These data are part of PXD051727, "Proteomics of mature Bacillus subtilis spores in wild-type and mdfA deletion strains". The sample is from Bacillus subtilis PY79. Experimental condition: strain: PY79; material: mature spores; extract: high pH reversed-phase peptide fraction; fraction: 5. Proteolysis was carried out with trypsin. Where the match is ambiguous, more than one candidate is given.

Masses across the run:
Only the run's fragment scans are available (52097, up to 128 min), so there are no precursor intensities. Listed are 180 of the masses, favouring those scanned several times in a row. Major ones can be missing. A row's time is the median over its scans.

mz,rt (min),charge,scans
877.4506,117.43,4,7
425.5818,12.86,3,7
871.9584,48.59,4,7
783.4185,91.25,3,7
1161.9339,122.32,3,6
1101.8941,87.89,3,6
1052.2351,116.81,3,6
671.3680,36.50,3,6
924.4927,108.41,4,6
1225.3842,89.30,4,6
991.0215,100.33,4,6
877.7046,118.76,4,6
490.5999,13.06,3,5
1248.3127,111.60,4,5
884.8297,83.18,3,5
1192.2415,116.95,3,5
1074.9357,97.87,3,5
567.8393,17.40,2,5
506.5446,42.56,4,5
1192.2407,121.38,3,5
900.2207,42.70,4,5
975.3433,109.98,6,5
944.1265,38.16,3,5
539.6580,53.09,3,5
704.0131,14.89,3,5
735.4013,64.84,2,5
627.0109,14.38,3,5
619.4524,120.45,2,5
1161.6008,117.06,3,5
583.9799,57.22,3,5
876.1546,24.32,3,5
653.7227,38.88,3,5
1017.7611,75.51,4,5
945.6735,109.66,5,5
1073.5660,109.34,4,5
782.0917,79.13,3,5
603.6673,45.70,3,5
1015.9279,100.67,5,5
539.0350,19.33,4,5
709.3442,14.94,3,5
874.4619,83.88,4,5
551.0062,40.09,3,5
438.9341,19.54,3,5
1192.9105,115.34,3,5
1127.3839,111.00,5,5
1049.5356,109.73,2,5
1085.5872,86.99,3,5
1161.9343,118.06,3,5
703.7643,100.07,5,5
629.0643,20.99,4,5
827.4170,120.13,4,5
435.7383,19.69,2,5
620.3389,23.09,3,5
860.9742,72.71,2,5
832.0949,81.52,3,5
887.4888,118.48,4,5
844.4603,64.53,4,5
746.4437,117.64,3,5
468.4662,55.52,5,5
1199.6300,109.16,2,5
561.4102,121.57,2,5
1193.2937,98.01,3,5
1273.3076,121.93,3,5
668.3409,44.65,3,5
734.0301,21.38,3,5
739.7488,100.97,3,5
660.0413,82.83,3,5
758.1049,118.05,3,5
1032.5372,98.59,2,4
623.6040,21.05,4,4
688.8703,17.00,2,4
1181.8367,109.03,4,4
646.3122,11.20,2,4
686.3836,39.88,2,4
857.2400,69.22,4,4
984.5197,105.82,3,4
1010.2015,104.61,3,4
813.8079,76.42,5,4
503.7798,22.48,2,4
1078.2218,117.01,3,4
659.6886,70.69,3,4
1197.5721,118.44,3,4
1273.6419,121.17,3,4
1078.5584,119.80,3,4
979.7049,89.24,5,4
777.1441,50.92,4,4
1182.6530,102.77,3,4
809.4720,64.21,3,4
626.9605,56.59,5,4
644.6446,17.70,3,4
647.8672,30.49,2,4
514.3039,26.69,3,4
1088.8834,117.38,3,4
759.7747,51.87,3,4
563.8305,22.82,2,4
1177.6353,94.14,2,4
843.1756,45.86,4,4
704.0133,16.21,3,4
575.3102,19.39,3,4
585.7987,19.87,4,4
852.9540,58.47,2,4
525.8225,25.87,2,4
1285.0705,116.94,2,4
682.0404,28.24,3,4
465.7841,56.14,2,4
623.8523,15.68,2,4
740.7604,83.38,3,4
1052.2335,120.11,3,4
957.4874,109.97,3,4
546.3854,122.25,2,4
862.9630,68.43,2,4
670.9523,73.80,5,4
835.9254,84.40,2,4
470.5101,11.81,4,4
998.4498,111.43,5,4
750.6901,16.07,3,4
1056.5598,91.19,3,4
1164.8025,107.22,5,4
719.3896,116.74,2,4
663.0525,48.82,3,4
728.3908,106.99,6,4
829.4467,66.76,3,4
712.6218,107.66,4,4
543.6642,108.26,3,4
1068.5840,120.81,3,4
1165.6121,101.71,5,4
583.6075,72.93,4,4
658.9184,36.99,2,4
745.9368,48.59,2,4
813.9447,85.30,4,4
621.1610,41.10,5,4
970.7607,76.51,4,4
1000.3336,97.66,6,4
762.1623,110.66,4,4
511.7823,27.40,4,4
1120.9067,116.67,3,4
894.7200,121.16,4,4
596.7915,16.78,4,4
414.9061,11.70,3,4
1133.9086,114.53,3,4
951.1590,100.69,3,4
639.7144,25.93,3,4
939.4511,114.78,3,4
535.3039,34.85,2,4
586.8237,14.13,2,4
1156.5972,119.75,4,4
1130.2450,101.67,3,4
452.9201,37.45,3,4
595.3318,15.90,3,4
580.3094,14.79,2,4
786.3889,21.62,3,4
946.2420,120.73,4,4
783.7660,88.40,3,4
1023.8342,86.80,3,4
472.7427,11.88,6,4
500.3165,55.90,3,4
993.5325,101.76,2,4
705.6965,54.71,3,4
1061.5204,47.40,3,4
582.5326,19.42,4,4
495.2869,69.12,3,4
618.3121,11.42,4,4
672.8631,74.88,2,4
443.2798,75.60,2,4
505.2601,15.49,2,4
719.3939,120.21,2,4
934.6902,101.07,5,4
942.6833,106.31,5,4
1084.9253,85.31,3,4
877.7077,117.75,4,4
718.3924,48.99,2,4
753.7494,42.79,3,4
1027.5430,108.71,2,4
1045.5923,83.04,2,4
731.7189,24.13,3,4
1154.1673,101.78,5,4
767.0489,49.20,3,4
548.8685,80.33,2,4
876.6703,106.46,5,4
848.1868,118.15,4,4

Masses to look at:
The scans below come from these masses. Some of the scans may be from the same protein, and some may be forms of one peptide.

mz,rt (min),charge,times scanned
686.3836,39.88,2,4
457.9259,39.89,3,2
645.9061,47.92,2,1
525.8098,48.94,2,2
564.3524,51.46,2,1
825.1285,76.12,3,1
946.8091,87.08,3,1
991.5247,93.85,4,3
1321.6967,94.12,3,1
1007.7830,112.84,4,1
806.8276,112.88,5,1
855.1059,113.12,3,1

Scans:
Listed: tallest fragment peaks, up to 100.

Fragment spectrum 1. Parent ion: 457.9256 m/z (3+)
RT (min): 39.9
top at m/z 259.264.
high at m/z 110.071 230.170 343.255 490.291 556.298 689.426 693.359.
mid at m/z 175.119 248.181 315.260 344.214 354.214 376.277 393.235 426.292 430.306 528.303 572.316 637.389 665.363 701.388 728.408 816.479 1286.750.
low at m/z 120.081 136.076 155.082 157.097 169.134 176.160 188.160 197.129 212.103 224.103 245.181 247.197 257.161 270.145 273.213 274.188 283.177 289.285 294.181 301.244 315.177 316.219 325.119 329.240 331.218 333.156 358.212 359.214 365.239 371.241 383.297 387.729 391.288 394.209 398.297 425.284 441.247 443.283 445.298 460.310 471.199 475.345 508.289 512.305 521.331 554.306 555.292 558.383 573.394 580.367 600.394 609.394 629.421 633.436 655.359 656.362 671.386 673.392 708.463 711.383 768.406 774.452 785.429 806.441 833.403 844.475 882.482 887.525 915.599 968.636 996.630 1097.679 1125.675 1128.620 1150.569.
Ranking:
1) [TMT6plex]-LM[Oxidation]PGGVNSPVR [confident]
From: Glutamate-1-semialdehyde 2,1-aminomutase (hemL, P30949)
Fragment matches: 175.12: y1 | 274.19: y2 | 371.24: y3 | 572.32: y5 | 671.39: y6 | 728.41: y7 | 785.43: y8 | 882.48: y9 | 343.26: b1 | 490.29: b2 | 701.39: b5 | 257.16: y2-NH3 | 354.21: y3-NH3 | 441.25: y4-NH3 | 554.31: y5-H2O | 555.29: y5-NH3 | 711.38: y7-NH3 | 768.41: y8-NH3 | 426.29: b2-CH4SO | 580.37: b4-CH4SO | 637.39: b5-CH4SO | 315.26: a1 | 673.39: a5 | 212.10: PGG internal | 230.17: whole tag

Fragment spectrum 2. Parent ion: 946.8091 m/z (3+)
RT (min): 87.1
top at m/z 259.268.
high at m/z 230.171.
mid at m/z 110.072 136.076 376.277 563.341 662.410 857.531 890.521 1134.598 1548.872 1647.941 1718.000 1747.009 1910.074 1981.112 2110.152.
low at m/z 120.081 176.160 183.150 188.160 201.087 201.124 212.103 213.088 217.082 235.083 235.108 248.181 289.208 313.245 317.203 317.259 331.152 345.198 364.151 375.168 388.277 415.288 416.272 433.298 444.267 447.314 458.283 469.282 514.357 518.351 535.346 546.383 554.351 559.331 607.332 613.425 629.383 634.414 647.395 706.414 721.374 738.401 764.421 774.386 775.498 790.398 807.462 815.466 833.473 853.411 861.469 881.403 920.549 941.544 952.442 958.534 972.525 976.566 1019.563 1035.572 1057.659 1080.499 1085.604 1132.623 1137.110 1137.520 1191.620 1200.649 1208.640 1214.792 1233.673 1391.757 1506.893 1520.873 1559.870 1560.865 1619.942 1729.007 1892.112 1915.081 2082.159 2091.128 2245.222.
Ranking:
1) [TMT6plex]-VDYNC[Carbamidomethyl]AQGYFGVTPDLTC[Carbamidomethyl]LGK[TMT6plex] as its M+2 isotope [confident]
From: Glutamate-1-semialdehyde 2,1-aminomutase (hemL, P30949)
Fragment matches: 376.28: y1 | 433.30: y2 | 546.38: y3 | 706.41: y4 | 807.46: y5 | 920.55: y6 | 1035.57: y7 | 1132.62: y8 | 1233.67: y9 | 444.27: b2 | 607.33: b3 | 721.37: b4 | 881.40: b5 | 952.44: b6 | 1080.50: b7 | 1137.52: b8 | 415.29: y2-H2O | 345.20: y4-NH3^2+ | 416.27: a2 | 853.41: a5 | 120.08: immonium F | 136.08: immonium Y | 230.17: whole tag

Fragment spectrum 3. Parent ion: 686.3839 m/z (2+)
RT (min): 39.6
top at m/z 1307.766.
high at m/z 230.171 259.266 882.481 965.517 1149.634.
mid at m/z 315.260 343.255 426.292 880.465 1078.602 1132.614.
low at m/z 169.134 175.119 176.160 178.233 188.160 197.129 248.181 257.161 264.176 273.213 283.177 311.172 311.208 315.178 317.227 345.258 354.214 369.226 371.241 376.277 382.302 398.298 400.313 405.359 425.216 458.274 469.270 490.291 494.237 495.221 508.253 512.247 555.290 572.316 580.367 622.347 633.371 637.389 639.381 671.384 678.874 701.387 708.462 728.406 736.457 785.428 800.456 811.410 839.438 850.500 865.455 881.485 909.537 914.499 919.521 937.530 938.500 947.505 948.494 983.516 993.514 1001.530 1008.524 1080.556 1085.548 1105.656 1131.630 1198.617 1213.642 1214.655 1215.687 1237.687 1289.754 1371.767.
The same neutral mass as scan 1, at another charge and at about the same time. Recurring here: scan 1's b5, y1, y3, y5, y6, y7, y8 and y9.
Ranking:
1) [TMT6plex]-LM[Oxidation]PGGVNSPVR [confident]
From: Glutamate-1-semialdehyde 2,1-aminomutase (hemL, P30949)
Fragment matches: 175.12: y1 | 371.24: y3 | 458.27: y4 | 572.32: y5 | 671.38: y6 | 728.41: y7 | 785.43: y8 | 882.48: y9 | 343.26: b1 | 490.29: b2 | 701.39: b5 | 800.46: b6 | 914.50: b7 | 1001.53: b8 | 257.16: y2-NH3 | 354.21: y3-NH3 | 555.29: y5-NH3 | 865.46: y9-NH3 | 965.52: y10-CH4SO | 426.29: b2-CH4SO | 580.37: b4-CH4SO | 637.39: b5-CH4SO | 736.46: b6-CH4SO | 850.50: b7-CH4SO | 937.53: b8-CH4SO | 983.52: b8-H2O | 315.26: a1 | 1371.77: p | 311.17: PGGV internal | 425.22: PGGVN internal | 512.25: PGGVNS internal | 230.17: whole tag

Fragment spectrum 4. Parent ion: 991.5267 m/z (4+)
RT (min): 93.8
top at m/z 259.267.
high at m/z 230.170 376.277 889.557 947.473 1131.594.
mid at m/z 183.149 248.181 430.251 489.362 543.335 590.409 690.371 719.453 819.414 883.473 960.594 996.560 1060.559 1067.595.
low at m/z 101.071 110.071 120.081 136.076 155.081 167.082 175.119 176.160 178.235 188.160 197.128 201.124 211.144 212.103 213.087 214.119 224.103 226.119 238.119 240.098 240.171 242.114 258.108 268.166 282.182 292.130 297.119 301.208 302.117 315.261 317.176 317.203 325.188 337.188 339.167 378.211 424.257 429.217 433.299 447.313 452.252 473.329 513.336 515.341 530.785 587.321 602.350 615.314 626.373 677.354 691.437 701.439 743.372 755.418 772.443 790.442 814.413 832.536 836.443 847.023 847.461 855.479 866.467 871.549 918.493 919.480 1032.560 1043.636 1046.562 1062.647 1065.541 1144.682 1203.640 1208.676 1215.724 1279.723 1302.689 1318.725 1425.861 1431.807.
Ranking:
1) [TMT6plex]-AEIM[Oxidation]EQIAPSGPIYQAGTLSGNPLAM[Oxidation]TAGLETLK[TMT6plex] [confident]
From: Glutamate-1-semialdehyde 2,1-aminomutase (hemL, P30949)
Fragment matches: 376.28: y1 | 489.36: y2 | 590.41: y3 | 719.45: y4 | 832.54: y5 | 889.56: y6 | 960.59: y7 | 1208.68: y9 | 1279.72: y10 | 301.21: b1 | 430.25: b2 | 543.34: b3 | 690.37: b4 | 819.41: b5 | 947.47: b6 | 1060.56: b7 | 1131.59: b8 | 701.44: y4-H2O | 871.55: y6-H2O | 1043.64: y8-H2O | 1144.68: y9-CH4SO | 1215.72: y10-CH4SO | 1425.86: y12-CH4SO | 626.37: b4-CH4SO | 755.42: b5-CH4SO | 883.47: b6-CH4SO | 996.56: b7-CH4SO | 1067.60: b8-CH4SO | 515.34: a3 | 919.48: a6 | 1032.56: a7 | 155.08: GP internal | 183.15: PI-CO internal | 201.12: LS internal | 211.14: PI internal | 212.10: NP internal | 224.10: PSG-H2O internal | 240.10: EQ-H2O internal | 242.11: PSG internal | 258.11: EQ internal | 268.17: GPI internal | 282.18: IAP internal | 292.13: YQ internal | 325.19: NPL internal | 339.17: PSGP internal | 429.22: PLAM[Oxidation] internal | 452.25: PSGPI internal | 615.31: PSGPIY internal | 101.07: immonium Q | 136.08: immonium Y | 230.17: whole tag

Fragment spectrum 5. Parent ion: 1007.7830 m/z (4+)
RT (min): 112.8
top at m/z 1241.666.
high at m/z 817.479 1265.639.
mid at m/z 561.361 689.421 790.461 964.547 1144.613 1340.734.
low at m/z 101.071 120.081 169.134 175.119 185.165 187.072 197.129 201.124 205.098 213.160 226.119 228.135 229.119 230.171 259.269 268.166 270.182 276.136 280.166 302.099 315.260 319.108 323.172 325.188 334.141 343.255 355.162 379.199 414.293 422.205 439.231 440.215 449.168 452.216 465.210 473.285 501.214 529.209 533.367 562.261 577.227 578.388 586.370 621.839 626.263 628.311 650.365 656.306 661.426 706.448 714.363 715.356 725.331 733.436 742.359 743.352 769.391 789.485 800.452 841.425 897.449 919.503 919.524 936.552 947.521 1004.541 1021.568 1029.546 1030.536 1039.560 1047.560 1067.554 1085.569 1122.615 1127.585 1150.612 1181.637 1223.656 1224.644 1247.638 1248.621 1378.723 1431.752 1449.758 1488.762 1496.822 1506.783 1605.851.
Ranking:
1) [TMT6plex]-LAFQQFGEDIAGVIVEPVAGNM[Oxidation]GVVPPQEGFLQGLR [confident]
From: Glutamate-1-semialdehyde 2,1-aminomutase (hemL, P30949)
Fragment matches: 175.12: y1 | 473.29: y4 | 586.37: y5 | 733.44: y6 | 790.46: y7 | 919.50: y8 | 1047.56: y9 | 1144.61: y10 | 1241.67: y11 | 1340.73: y12 | 1496.82: y14 | 343.26: b1 | 414.29: b2 | 561.36: b3 | 689.42: b4 | 817.48: b5 | 964.55: b6 | 1021.57: b7 | 1150.61: b8 | 1265.64: b9 | 1378.72: b10 | 1449.76: b11 | 1506.78: b12 | 1605.85: b13 | 1029.55: y9-H2O | 1030.54: y9-NH3 | 1127.59: y10-NH3 | 1223.66: y11-H2O | 1224.64: y11-NH3 | 800.45: b5-NH3 | 947.52: b6-NH3 | 1004.54: b7-NH3 | 1247.64: b9-H2O | 1248.62: b9-NH3 | 1431.75: b11-H2O | 1488.76: b12-H2O | 315.26: a1 | 533.37: a3 | 661.43: a4 | 789.49: a5 | 936.55: a6 | 1122.62: a8 | 169.13: PV-CO internal | 185.17: VI-CO internal | 187.07: GE internal | 197.13: PV internal | 201.12: DI-CO internal | 205.10: FG internal | 213.16: VI internal | 226.12: PQ internal | 228.14: AGV internal | 229.12: DI internal | 268.17: PVA internal | 270.18: GVI internal | 276.14: FQ internal | 302.10: GED internal | 319.11: GNM[Oxidation] internal | 323.17: PPQ internal | 325.19: PVAG internal | 334.14: FGE internal | 355.16: PQE internal | 439.23: PVAGN internal | 449.17: FGED internal | 452.22: PPQE internal | 656.31: PPQEGF internal | 101.07: immonium Q | 120.08: immonium F | 230.17: whole tag

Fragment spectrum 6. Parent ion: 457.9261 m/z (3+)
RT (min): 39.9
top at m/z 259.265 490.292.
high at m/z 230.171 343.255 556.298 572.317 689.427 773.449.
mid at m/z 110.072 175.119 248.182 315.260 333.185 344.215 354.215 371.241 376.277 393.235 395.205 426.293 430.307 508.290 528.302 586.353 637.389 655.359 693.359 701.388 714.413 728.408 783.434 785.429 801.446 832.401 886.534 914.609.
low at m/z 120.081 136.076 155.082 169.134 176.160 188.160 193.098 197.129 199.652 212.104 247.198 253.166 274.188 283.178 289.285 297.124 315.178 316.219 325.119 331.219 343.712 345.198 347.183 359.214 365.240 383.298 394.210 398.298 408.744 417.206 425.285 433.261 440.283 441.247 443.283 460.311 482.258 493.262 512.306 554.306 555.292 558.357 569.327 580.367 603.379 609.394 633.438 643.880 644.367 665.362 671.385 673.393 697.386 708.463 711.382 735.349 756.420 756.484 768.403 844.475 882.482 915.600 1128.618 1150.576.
Same precursor as scan 1 and at about the same time. Shared peaks include scan 1's y1, y2, y3, y5, y6, y7, y8 and y9.
Ranking:
1) [TMT6plex]-LM[Oxidation]PGGVNSPVR [confident]
From: Glutamate-1-semialdehyde 2,1-aminomutase (hemL, P30949)
Fragment matches: 175.12: y1 | 274.19: y2 | 371.24: y3 | 572.32: y5 | 671.39: y6 | 728.41: y7 | 785.43: y8 | 882.48: y9 | 343.26: b1 | 490.29: b2 | 644.37: b4 | 701.39: b5 | 354.22: y3-NH3 | 441.25: y4-NH3 | 554.31: y5-H2O | 555.29: y5-NH3 | 711.38: y7-NH3 | 768.40: y8-NH3 | 426.29: b2-CH4SO | 580.37: b4-CH4SO | 637.39: b5-CH4SO | 315.26: a1 | 673.39: a5 | 212.10: PGG internal | 230.17: whole tag

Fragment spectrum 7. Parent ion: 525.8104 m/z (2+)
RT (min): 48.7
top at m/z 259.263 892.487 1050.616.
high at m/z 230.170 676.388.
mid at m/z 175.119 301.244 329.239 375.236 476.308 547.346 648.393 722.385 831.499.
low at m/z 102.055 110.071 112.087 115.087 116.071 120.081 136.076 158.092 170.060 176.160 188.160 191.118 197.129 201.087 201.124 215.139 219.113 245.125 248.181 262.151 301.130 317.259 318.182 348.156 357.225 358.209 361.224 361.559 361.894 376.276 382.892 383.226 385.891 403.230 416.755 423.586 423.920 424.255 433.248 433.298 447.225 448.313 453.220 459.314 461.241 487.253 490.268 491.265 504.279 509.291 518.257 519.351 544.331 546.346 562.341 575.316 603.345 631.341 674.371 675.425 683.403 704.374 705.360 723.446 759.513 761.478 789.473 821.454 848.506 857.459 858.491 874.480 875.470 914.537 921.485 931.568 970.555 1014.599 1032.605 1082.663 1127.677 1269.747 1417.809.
Ranking:
1) [TMT6plex]-VFAEISR [confident]
From: Glutamate-1-semialdehyde 2,1-aminomutase (hemL, P30949)
Fragment matches: 175.12: y1 | 262.15: y2 | 375.24: y3 | 504.28: y4 | 575.32: y5 | 722.39: y6 | 329.24: b1 | 476.31: b2 | 547.35: b3 | 676.39: b4 | 789.47: b5 | 158.09: y1-NH3 | 245.13: y2-NH3 | 357.23: y3-H2O | 358.21: y3-NH3 | 487.25: y4-NH3 | 704.37: y6-H2O | 705.36: y6-NH3 | 858.49: b6-H2O | 301.24: a1 | 448.31: a2 | 519.35: a3 | 648.39: a4 | 761.48: a5 | 1050.62: p | 348.16: FAE internal | 461.24: FAEI internal | 102.06: immonium E | 112.09: immonium R-NH3 | 120.08: immonium F | 230.17: whole tag

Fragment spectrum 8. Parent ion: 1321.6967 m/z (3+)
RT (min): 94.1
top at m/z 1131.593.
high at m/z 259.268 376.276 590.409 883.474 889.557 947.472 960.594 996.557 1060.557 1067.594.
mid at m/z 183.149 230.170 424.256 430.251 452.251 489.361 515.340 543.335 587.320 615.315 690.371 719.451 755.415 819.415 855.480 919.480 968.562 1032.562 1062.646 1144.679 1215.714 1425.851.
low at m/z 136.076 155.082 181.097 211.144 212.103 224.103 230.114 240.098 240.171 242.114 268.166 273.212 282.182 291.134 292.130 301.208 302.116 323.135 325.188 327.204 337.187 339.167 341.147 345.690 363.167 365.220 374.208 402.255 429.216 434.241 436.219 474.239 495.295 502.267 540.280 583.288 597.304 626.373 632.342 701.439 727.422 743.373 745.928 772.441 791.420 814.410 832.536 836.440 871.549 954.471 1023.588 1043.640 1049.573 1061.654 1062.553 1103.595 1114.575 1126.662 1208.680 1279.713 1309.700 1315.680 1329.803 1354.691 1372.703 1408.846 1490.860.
The same neutral mass as scan 4, in a different charge state and at about the same time. Recurring here: that scan's y2, y3, y4, y5, y6, y7, y9 and y10.
Ranking:
1) [TMT6plex]-AEIM[Oxidation]EQIAPSGPIYQAGTLSGNPLAM[Oxidation]TAGLETLK[TMT6plex] [confident]
From: Glutamate-1-semialdehyde 2,1-aminomutase (hemL, P30949)
Fragment matches: 376.28: y1 | 489.36: y2 | 590.41: y3 | 719.45: y4 | 832.54: y5 | 889.56: y6 | 960.59: y7 | 1208.68: y9 | 1279.71: y10 | 301.21: b1 | 430.25: b2 | 543.34: b3 | 690.37: b4 | 819.42: b5 | 947.47: b6 | 1060.56: b7 | 1131.59: b8 | 1315.68: b10 | 1372.70: b11 | 701.44: y4-H2O | 871.55: y6-H2O | 1043.64: y8-H2O | 1144.68: y9-CH4SO | 1215.71: y10-CH4SO | 1425.85: y12-CH4SO | 626.37: b4-CH4SO | 755.42: b5-CH4SO | 883.47: b6-CH4SO | 996.56: b7-CH4SO | 1067.59: b8-CH4SO | 1114.58: b8-NH3 | 1354.69: b11-H2O | 273.21: a1 | 402.26: a2 | 515.34: a3 | 791.42: a5 | 919.48: a6 | 1032.56: a7 | 1103.60: a8 | 155.08: GP internal | 183.15: PI-CO internal | 211.14: PI internal | 212.10: NP internal | 224.10: PSG-H2O internal | 230.11: AGT internal | 242.11: PSG internal | 268.17: GPI internal | 282.18: IAP internal | 292.13: YQ internal | 325.19: NPL internal | 339.17: PSGP internal | 363.17: YQA internal | 374.21: PIY internal | 429.22: PLAM[Oxidation] internal | 452.25: PSGPI internal | 502.27: PIYQ internal | 615.32: PSGPIY internal | 136.08: immonium Y | 230.17: whole tag

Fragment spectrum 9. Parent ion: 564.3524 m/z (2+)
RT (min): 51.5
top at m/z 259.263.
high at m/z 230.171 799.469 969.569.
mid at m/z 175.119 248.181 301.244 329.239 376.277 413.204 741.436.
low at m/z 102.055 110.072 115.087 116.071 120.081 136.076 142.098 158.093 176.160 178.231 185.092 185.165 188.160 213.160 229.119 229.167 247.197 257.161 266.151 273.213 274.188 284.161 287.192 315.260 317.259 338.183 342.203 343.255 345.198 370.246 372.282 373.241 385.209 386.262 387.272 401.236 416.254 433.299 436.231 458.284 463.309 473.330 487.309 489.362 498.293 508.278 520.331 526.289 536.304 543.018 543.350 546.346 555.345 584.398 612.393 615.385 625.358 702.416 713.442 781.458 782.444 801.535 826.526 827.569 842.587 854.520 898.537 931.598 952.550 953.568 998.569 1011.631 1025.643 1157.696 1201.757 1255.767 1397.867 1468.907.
Ranking:
1) [TMT6plex]-VPSVEIVR [confident]
From: Glutamate-1-semialdehyde 2,1-aminomutase (hemL, P30949)
Fragment matches: 175.12: y1 | 274.19: y2 | 387.27: y3 | 615.39: y5 | 702.42: y6 | 799.47: y7 | 329.24: b1 | 612.39: b4 | 741.44: b5 | 854.52: b6 | 158.09: y1-NH3 | 257.16: y2-NH3 | 370.25: y3-NH3 | 781.46: y7-H2O | 782.44: y7-NH3 | 301.24: a1 | 584.40: a4 | 713.44: a5 | 826.53: a6 | 555.35: p-H2O^2+ | 266.15: PSV-H2O internal | 284.16: PSV internal | 342.20: VEI internal | 413.20: PSVE internal | 526.29: PSVEI internal | 625.36: PSVEIV internal | 102.06: immonium E | 230.17: whole tag

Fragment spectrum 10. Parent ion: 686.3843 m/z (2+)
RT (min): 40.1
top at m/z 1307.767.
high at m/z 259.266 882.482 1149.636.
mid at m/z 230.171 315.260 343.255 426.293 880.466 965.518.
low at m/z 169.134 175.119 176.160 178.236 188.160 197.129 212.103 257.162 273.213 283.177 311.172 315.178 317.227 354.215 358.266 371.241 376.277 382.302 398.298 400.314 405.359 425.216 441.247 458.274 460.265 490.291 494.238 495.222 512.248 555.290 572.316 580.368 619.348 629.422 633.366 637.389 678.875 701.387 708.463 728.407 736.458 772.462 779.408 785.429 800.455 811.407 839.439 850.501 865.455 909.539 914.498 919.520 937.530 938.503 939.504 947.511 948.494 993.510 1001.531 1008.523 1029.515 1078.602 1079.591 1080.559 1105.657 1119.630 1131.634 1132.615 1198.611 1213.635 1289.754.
Same precursor as scan 3. Shared peaks include that scan's b8, y1, y3, y4, y5, y7, y8 and y9.
Ranking:
1) [TMT6plex]-LM[Oxidation]PGGVNSPVR [confident]
From: Glutamate-1-semialdehyde 2,1-aminomutase (hemL, P30949)
Fragment matches: 175.12: y1 | 371.24: y3 | 458.27: y4 | 572.32: y5 | 728.41: y7 | 785.43: y8 | 882.48: y9 | 1029.52: y10 | 343.26: b1 | 490.29: b2 | 701.39: b5 | 800.46: b6 | 914.50: b7 | 1001.53: b8 | 257.16: y2-NH3 | 354.22: y3-NH3 | 441.25: y4-NH3 | 555.29: y5-NH3 | 865.46: y9-NH3 | 965.52: y10-CH4SO | 426.29: b2-CH4SO | 580.37: b4-CH4SO | 637.39: b5-CH4SO | 736.46: b6-CH4SO | 850.50: b7-CH4SO | 937.53: b8-CH4SO | 315.26: a1 | 772.46: a6 | 212.10: PGG internal | 311.17: PGGV internal | 425.22: PGGVN internal | 512.25: PGGVNS internal | 230.17: whole tag

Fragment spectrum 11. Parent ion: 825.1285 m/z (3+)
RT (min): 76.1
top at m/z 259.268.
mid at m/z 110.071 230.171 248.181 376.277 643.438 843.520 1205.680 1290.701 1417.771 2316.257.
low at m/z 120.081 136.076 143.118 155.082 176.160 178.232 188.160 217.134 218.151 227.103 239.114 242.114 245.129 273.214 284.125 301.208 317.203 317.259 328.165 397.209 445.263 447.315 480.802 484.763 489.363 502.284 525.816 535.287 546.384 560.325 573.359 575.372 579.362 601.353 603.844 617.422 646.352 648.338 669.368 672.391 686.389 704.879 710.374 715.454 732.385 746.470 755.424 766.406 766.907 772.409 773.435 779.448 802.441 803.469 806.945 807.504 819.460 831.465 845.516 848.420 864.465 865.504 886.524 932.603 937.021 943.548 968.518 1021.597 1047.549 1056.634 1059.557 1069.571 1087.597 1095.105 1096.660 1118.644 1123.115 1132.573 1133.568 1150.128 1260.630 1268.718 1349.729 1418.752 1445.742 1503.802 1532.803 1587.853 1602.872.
Ranking: none found

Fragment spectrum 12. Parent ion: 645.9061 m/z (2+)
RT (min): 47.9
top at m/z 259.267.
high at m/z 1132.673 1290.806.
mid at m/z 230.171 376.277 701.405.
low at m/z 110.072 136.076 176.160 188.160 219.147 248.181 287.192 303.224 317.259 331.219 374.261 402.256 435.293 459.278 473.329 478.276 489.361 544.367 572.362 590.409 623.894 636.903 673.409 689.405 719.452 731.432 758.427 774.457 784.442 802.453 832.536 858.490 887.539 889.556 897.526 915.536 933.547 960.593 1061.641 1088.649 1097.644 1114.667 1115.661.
Relative to scan 8, this peptide measures about 2672.27 Da lighter. Recurring here: that scan's y1, y2, y3, y4, y5, y6 and y7.
Ranking:
1) [TMT6plex]-TAGLETLK[TMT6plex] [confident]
From: Glutamate-1-semialdehyde 2,1-aminomutase (hemL, P30949)
Fragment matches: 376.28: y1 | 489.36: y2 | 590.41: y3 | 719.45: y4 | 832.54: y5 | 889.56: y6 | 960.59: y7 | 331.22: b1 | 402.26: b2 | 459.28: b3 | 572.36: b4 | 701.41: b5 | 802.45: b6 | 915.54: b7 | 784.44: b6-H2O | 897.53: b7-H2O | 303.22: a1 | 374.26: a2 | 544.37: a4 | 673.41: a5 | 774.46: a6 | 887.54: a7 | 636.90: p-H2O^2+ | 1290.81: p | 230.17: whole tag

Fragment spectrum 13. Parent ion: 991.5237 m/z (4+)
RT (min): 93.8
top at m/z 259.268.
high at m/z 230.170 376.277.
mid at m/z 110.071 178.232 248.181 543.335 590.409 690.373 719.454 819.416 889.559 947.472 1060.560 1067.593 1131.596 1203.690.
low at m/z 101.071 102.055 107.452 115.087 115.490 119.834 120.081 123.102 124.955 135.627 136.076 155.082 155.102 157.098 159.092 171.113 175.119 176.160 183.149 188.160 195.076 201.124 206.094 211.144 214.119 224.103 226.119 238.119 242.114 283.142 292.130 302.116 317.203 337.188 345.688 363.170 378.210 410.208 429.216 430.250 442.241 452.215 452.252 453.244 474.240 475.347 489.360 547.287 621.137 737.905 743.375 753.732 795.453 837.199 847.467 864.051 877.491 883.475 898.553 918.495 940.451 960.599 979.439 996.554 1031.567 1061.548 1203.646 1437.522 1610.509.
Same neutral mass as scan 8, at another charge and at about the same time. Recurring here: scan 8's b7, b8, y1, y2, y3, y4, y6 and y7.
Ranking:
1) [TMT6plex]-AEIM[Oxidation]EQIAPSGPIYQAGTLSGNPLAM[Oxidation]TAGLETLK[TMT6plex] [fairly confident]
From: Glutamate-1-semialdehyde 2,1-aminomutase (hemL, P30949)
Fragment matches: 376.28: y1 | 489.36: y2 | 590.41: y3 | 719.45: y4 | 889.56: y6 | 960.60: y7 | 430.25: b2 | 543.34: b3 | 690.37: b4 | 819.42: b5 | 947.47: b6 | 1060.56: b7 | 1131.60: b8 | 883.48: b6-CH4SO | 996.55: b7-CH4SO | 1067.59: b8-CH4SO | 224.10: PSG-H2O internal | 242.11: PSG internal | 363.17: YQA internal | 429.22: PLAM[Oxidation] internal | 452.25: PSGPI internal | 101.07: immonium Q | 102.06: immonium E | 136.08: immonium Y | 230.17: whole tag

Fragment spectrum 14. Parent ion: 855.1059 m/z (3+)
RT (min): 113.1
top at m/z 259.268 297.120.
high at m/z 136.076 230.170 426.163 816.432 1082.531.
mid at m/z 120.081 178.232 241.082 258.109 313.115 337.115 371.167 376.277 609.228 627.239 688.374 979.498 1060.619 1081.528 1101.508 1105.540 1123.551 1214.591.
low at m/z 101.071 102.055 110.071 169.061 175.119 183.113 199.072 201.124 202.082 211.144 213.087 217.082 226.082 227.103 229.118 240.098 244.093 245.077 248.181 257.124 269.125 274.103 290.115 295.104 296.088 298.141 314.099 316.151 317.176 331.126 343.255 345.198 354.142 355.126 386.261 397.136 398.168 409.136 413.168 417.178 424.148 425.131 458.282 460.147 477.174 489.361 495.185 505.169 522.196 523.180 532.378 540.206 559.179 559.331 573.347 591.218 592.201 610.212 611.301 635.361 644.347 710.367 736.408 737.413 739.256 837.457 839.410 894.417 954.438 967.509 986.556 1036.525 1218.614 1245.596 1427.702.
Ranking:
1) [TMT6plex]-DITEQYGSLLIFDEVMTGFR [confident]
From: Glutamate-1-semialdehyde 2,1-aminomutase (hemL, P30949)
Fragment matches: 175.12: y1 | 611.30: y5 | 710.37: y6 | 839.41: y7 | 954.44: y8 | 1101.51: y9 | 1214.59: y10 | 345.20: b1 | 458.28: b2 | 559.33: b3 | 688.37: b4 | 816.43: b5 | 979.50: b6 | 1036.53: b7 | 1123.55: b8 | 1105.54: b8-H2O | 1218.61: b9-H2O | 101.07: immonium Q | 102.06: immonium E | 120.08: immonium F | 136.08: immonium Y | 230.17: whole tag

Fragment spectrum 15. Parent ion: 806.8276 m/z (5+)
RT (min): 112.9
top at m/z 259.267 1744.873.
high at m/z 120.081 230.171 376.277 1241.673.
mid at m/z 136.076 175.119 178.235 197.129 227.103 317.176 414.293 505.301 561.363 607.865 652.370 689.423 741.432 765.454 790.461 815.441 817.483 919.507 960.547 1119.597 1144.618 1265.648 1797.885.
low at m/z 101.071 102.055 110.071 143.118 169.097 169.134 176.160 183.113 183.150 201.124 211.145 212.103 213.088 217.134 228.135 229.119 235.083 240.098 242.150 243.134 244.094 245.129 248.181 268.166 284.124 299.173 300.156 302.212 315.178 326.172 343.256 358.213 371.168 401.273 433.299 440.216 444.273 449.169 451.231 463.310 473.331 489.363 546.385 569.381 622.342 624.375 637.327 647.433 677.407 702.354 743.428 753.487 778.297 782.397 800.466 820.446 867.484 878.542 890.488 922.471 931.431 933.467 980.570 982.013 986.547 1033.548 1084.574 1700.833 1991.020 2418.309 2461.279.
Ranking:
1) [TMT6plex]-LAFQQFGEDIAGVIVEPVAGNM[Oxidation]GVVPPQEGFLQGLR as its M+2 isotope [tentative]
2) [TMT6plex]-LAFQQFGEDIAGVIVEPVAGN[Deamidated]M[Oxidation]GVVPPQEGFLQGLR as its M+1 isotope [tentative]
From: Glutamate-1-semialdehyde 2,1-aminomutase (hemL, P30949)
Fragment matches (top candidate): 175.12: y1 | 790.46: y7 | 919.51: y8 | 1144.62: y10 | 1241.67: y11 | 343.26: b1 | 414.29: b2 | 561.36: b3 | 689.42: b4 | 817.48: b5 | 1265.65: b9 | 228.14: AGV internal | 242.15: IAG internal | 268.17: PVA internal | 299.17: LQG internal | 300.16: DIA internal | 326.17: VEP internal | 449.17: FGED internal | 101.07: immonium Q | 102.06: immonium E | 120.08: immonium F | 230.17: whole tag

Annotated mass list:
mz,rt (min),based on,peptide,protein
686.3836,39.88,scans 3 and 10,[TMT6plex]-LM[Oxidation]PGGVNSPVR,hemL
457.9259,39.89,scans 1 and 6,[TMT6plex]-LM[Oxidation]PGGVNSPVR,hemL
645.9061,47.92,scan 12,[TMT6plex]-TAGLETLK[TMT6plex],hemL
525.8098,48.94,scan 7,[TMT6plex]-VFAEISR,hemL
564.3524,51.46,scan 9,[TMT6plex]-VPSVEIVR,hemL
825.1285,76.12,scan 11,not assigned,-
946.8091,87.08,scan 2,[TMT6plex]-VDYNC[Carbamidomethyl]AQGYFGVTPDLTC[Carbamidomethyl]LGK[TMT6plex] as its M+2 isotope,hemL
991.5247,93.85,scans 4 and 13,[TMT6plex]-AEIM[Oxidation]EQIAPSGPIYQAGTLSGNPLAM[Oxidation]TAGLETLK[TMT6plex],hemL
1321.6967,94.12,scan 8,[TMT6plex]-AEIM[Oxidation]EQIAPSGPIYQAGTLSGNPLAM[Oxidation]TAGLETLK[TMT6plex],hemL
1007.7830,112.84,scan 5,[TMT6plex]-LAFQQFGEDIAGVIVEPVAGNM[Oxidation]GVVPPQEGFLQGLR,hemL
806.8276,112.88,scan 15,[TMT6plex]-LAFQQFGEDIAGVIVEPVAGNM[Oxidation]GVVPPQEGFLQGLR as its M+2 isotope (uncertain),hemL
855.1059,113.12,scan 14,[TMT6plex]-DITEQYGSLLIFDEVMTGFR,hemL

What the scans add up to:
- Scans 1, 2, 3, 4, 5, 6, 7, 8, 9, 10, 12, 13, 14 and 15: 8 peptides of Glutamate-1-semialdehyde 2,1-aminomutase (hemL, P30949). These scans cover residues 17-27, 106-113, 192-268, 283-316 and 423-429 of its 430 residues.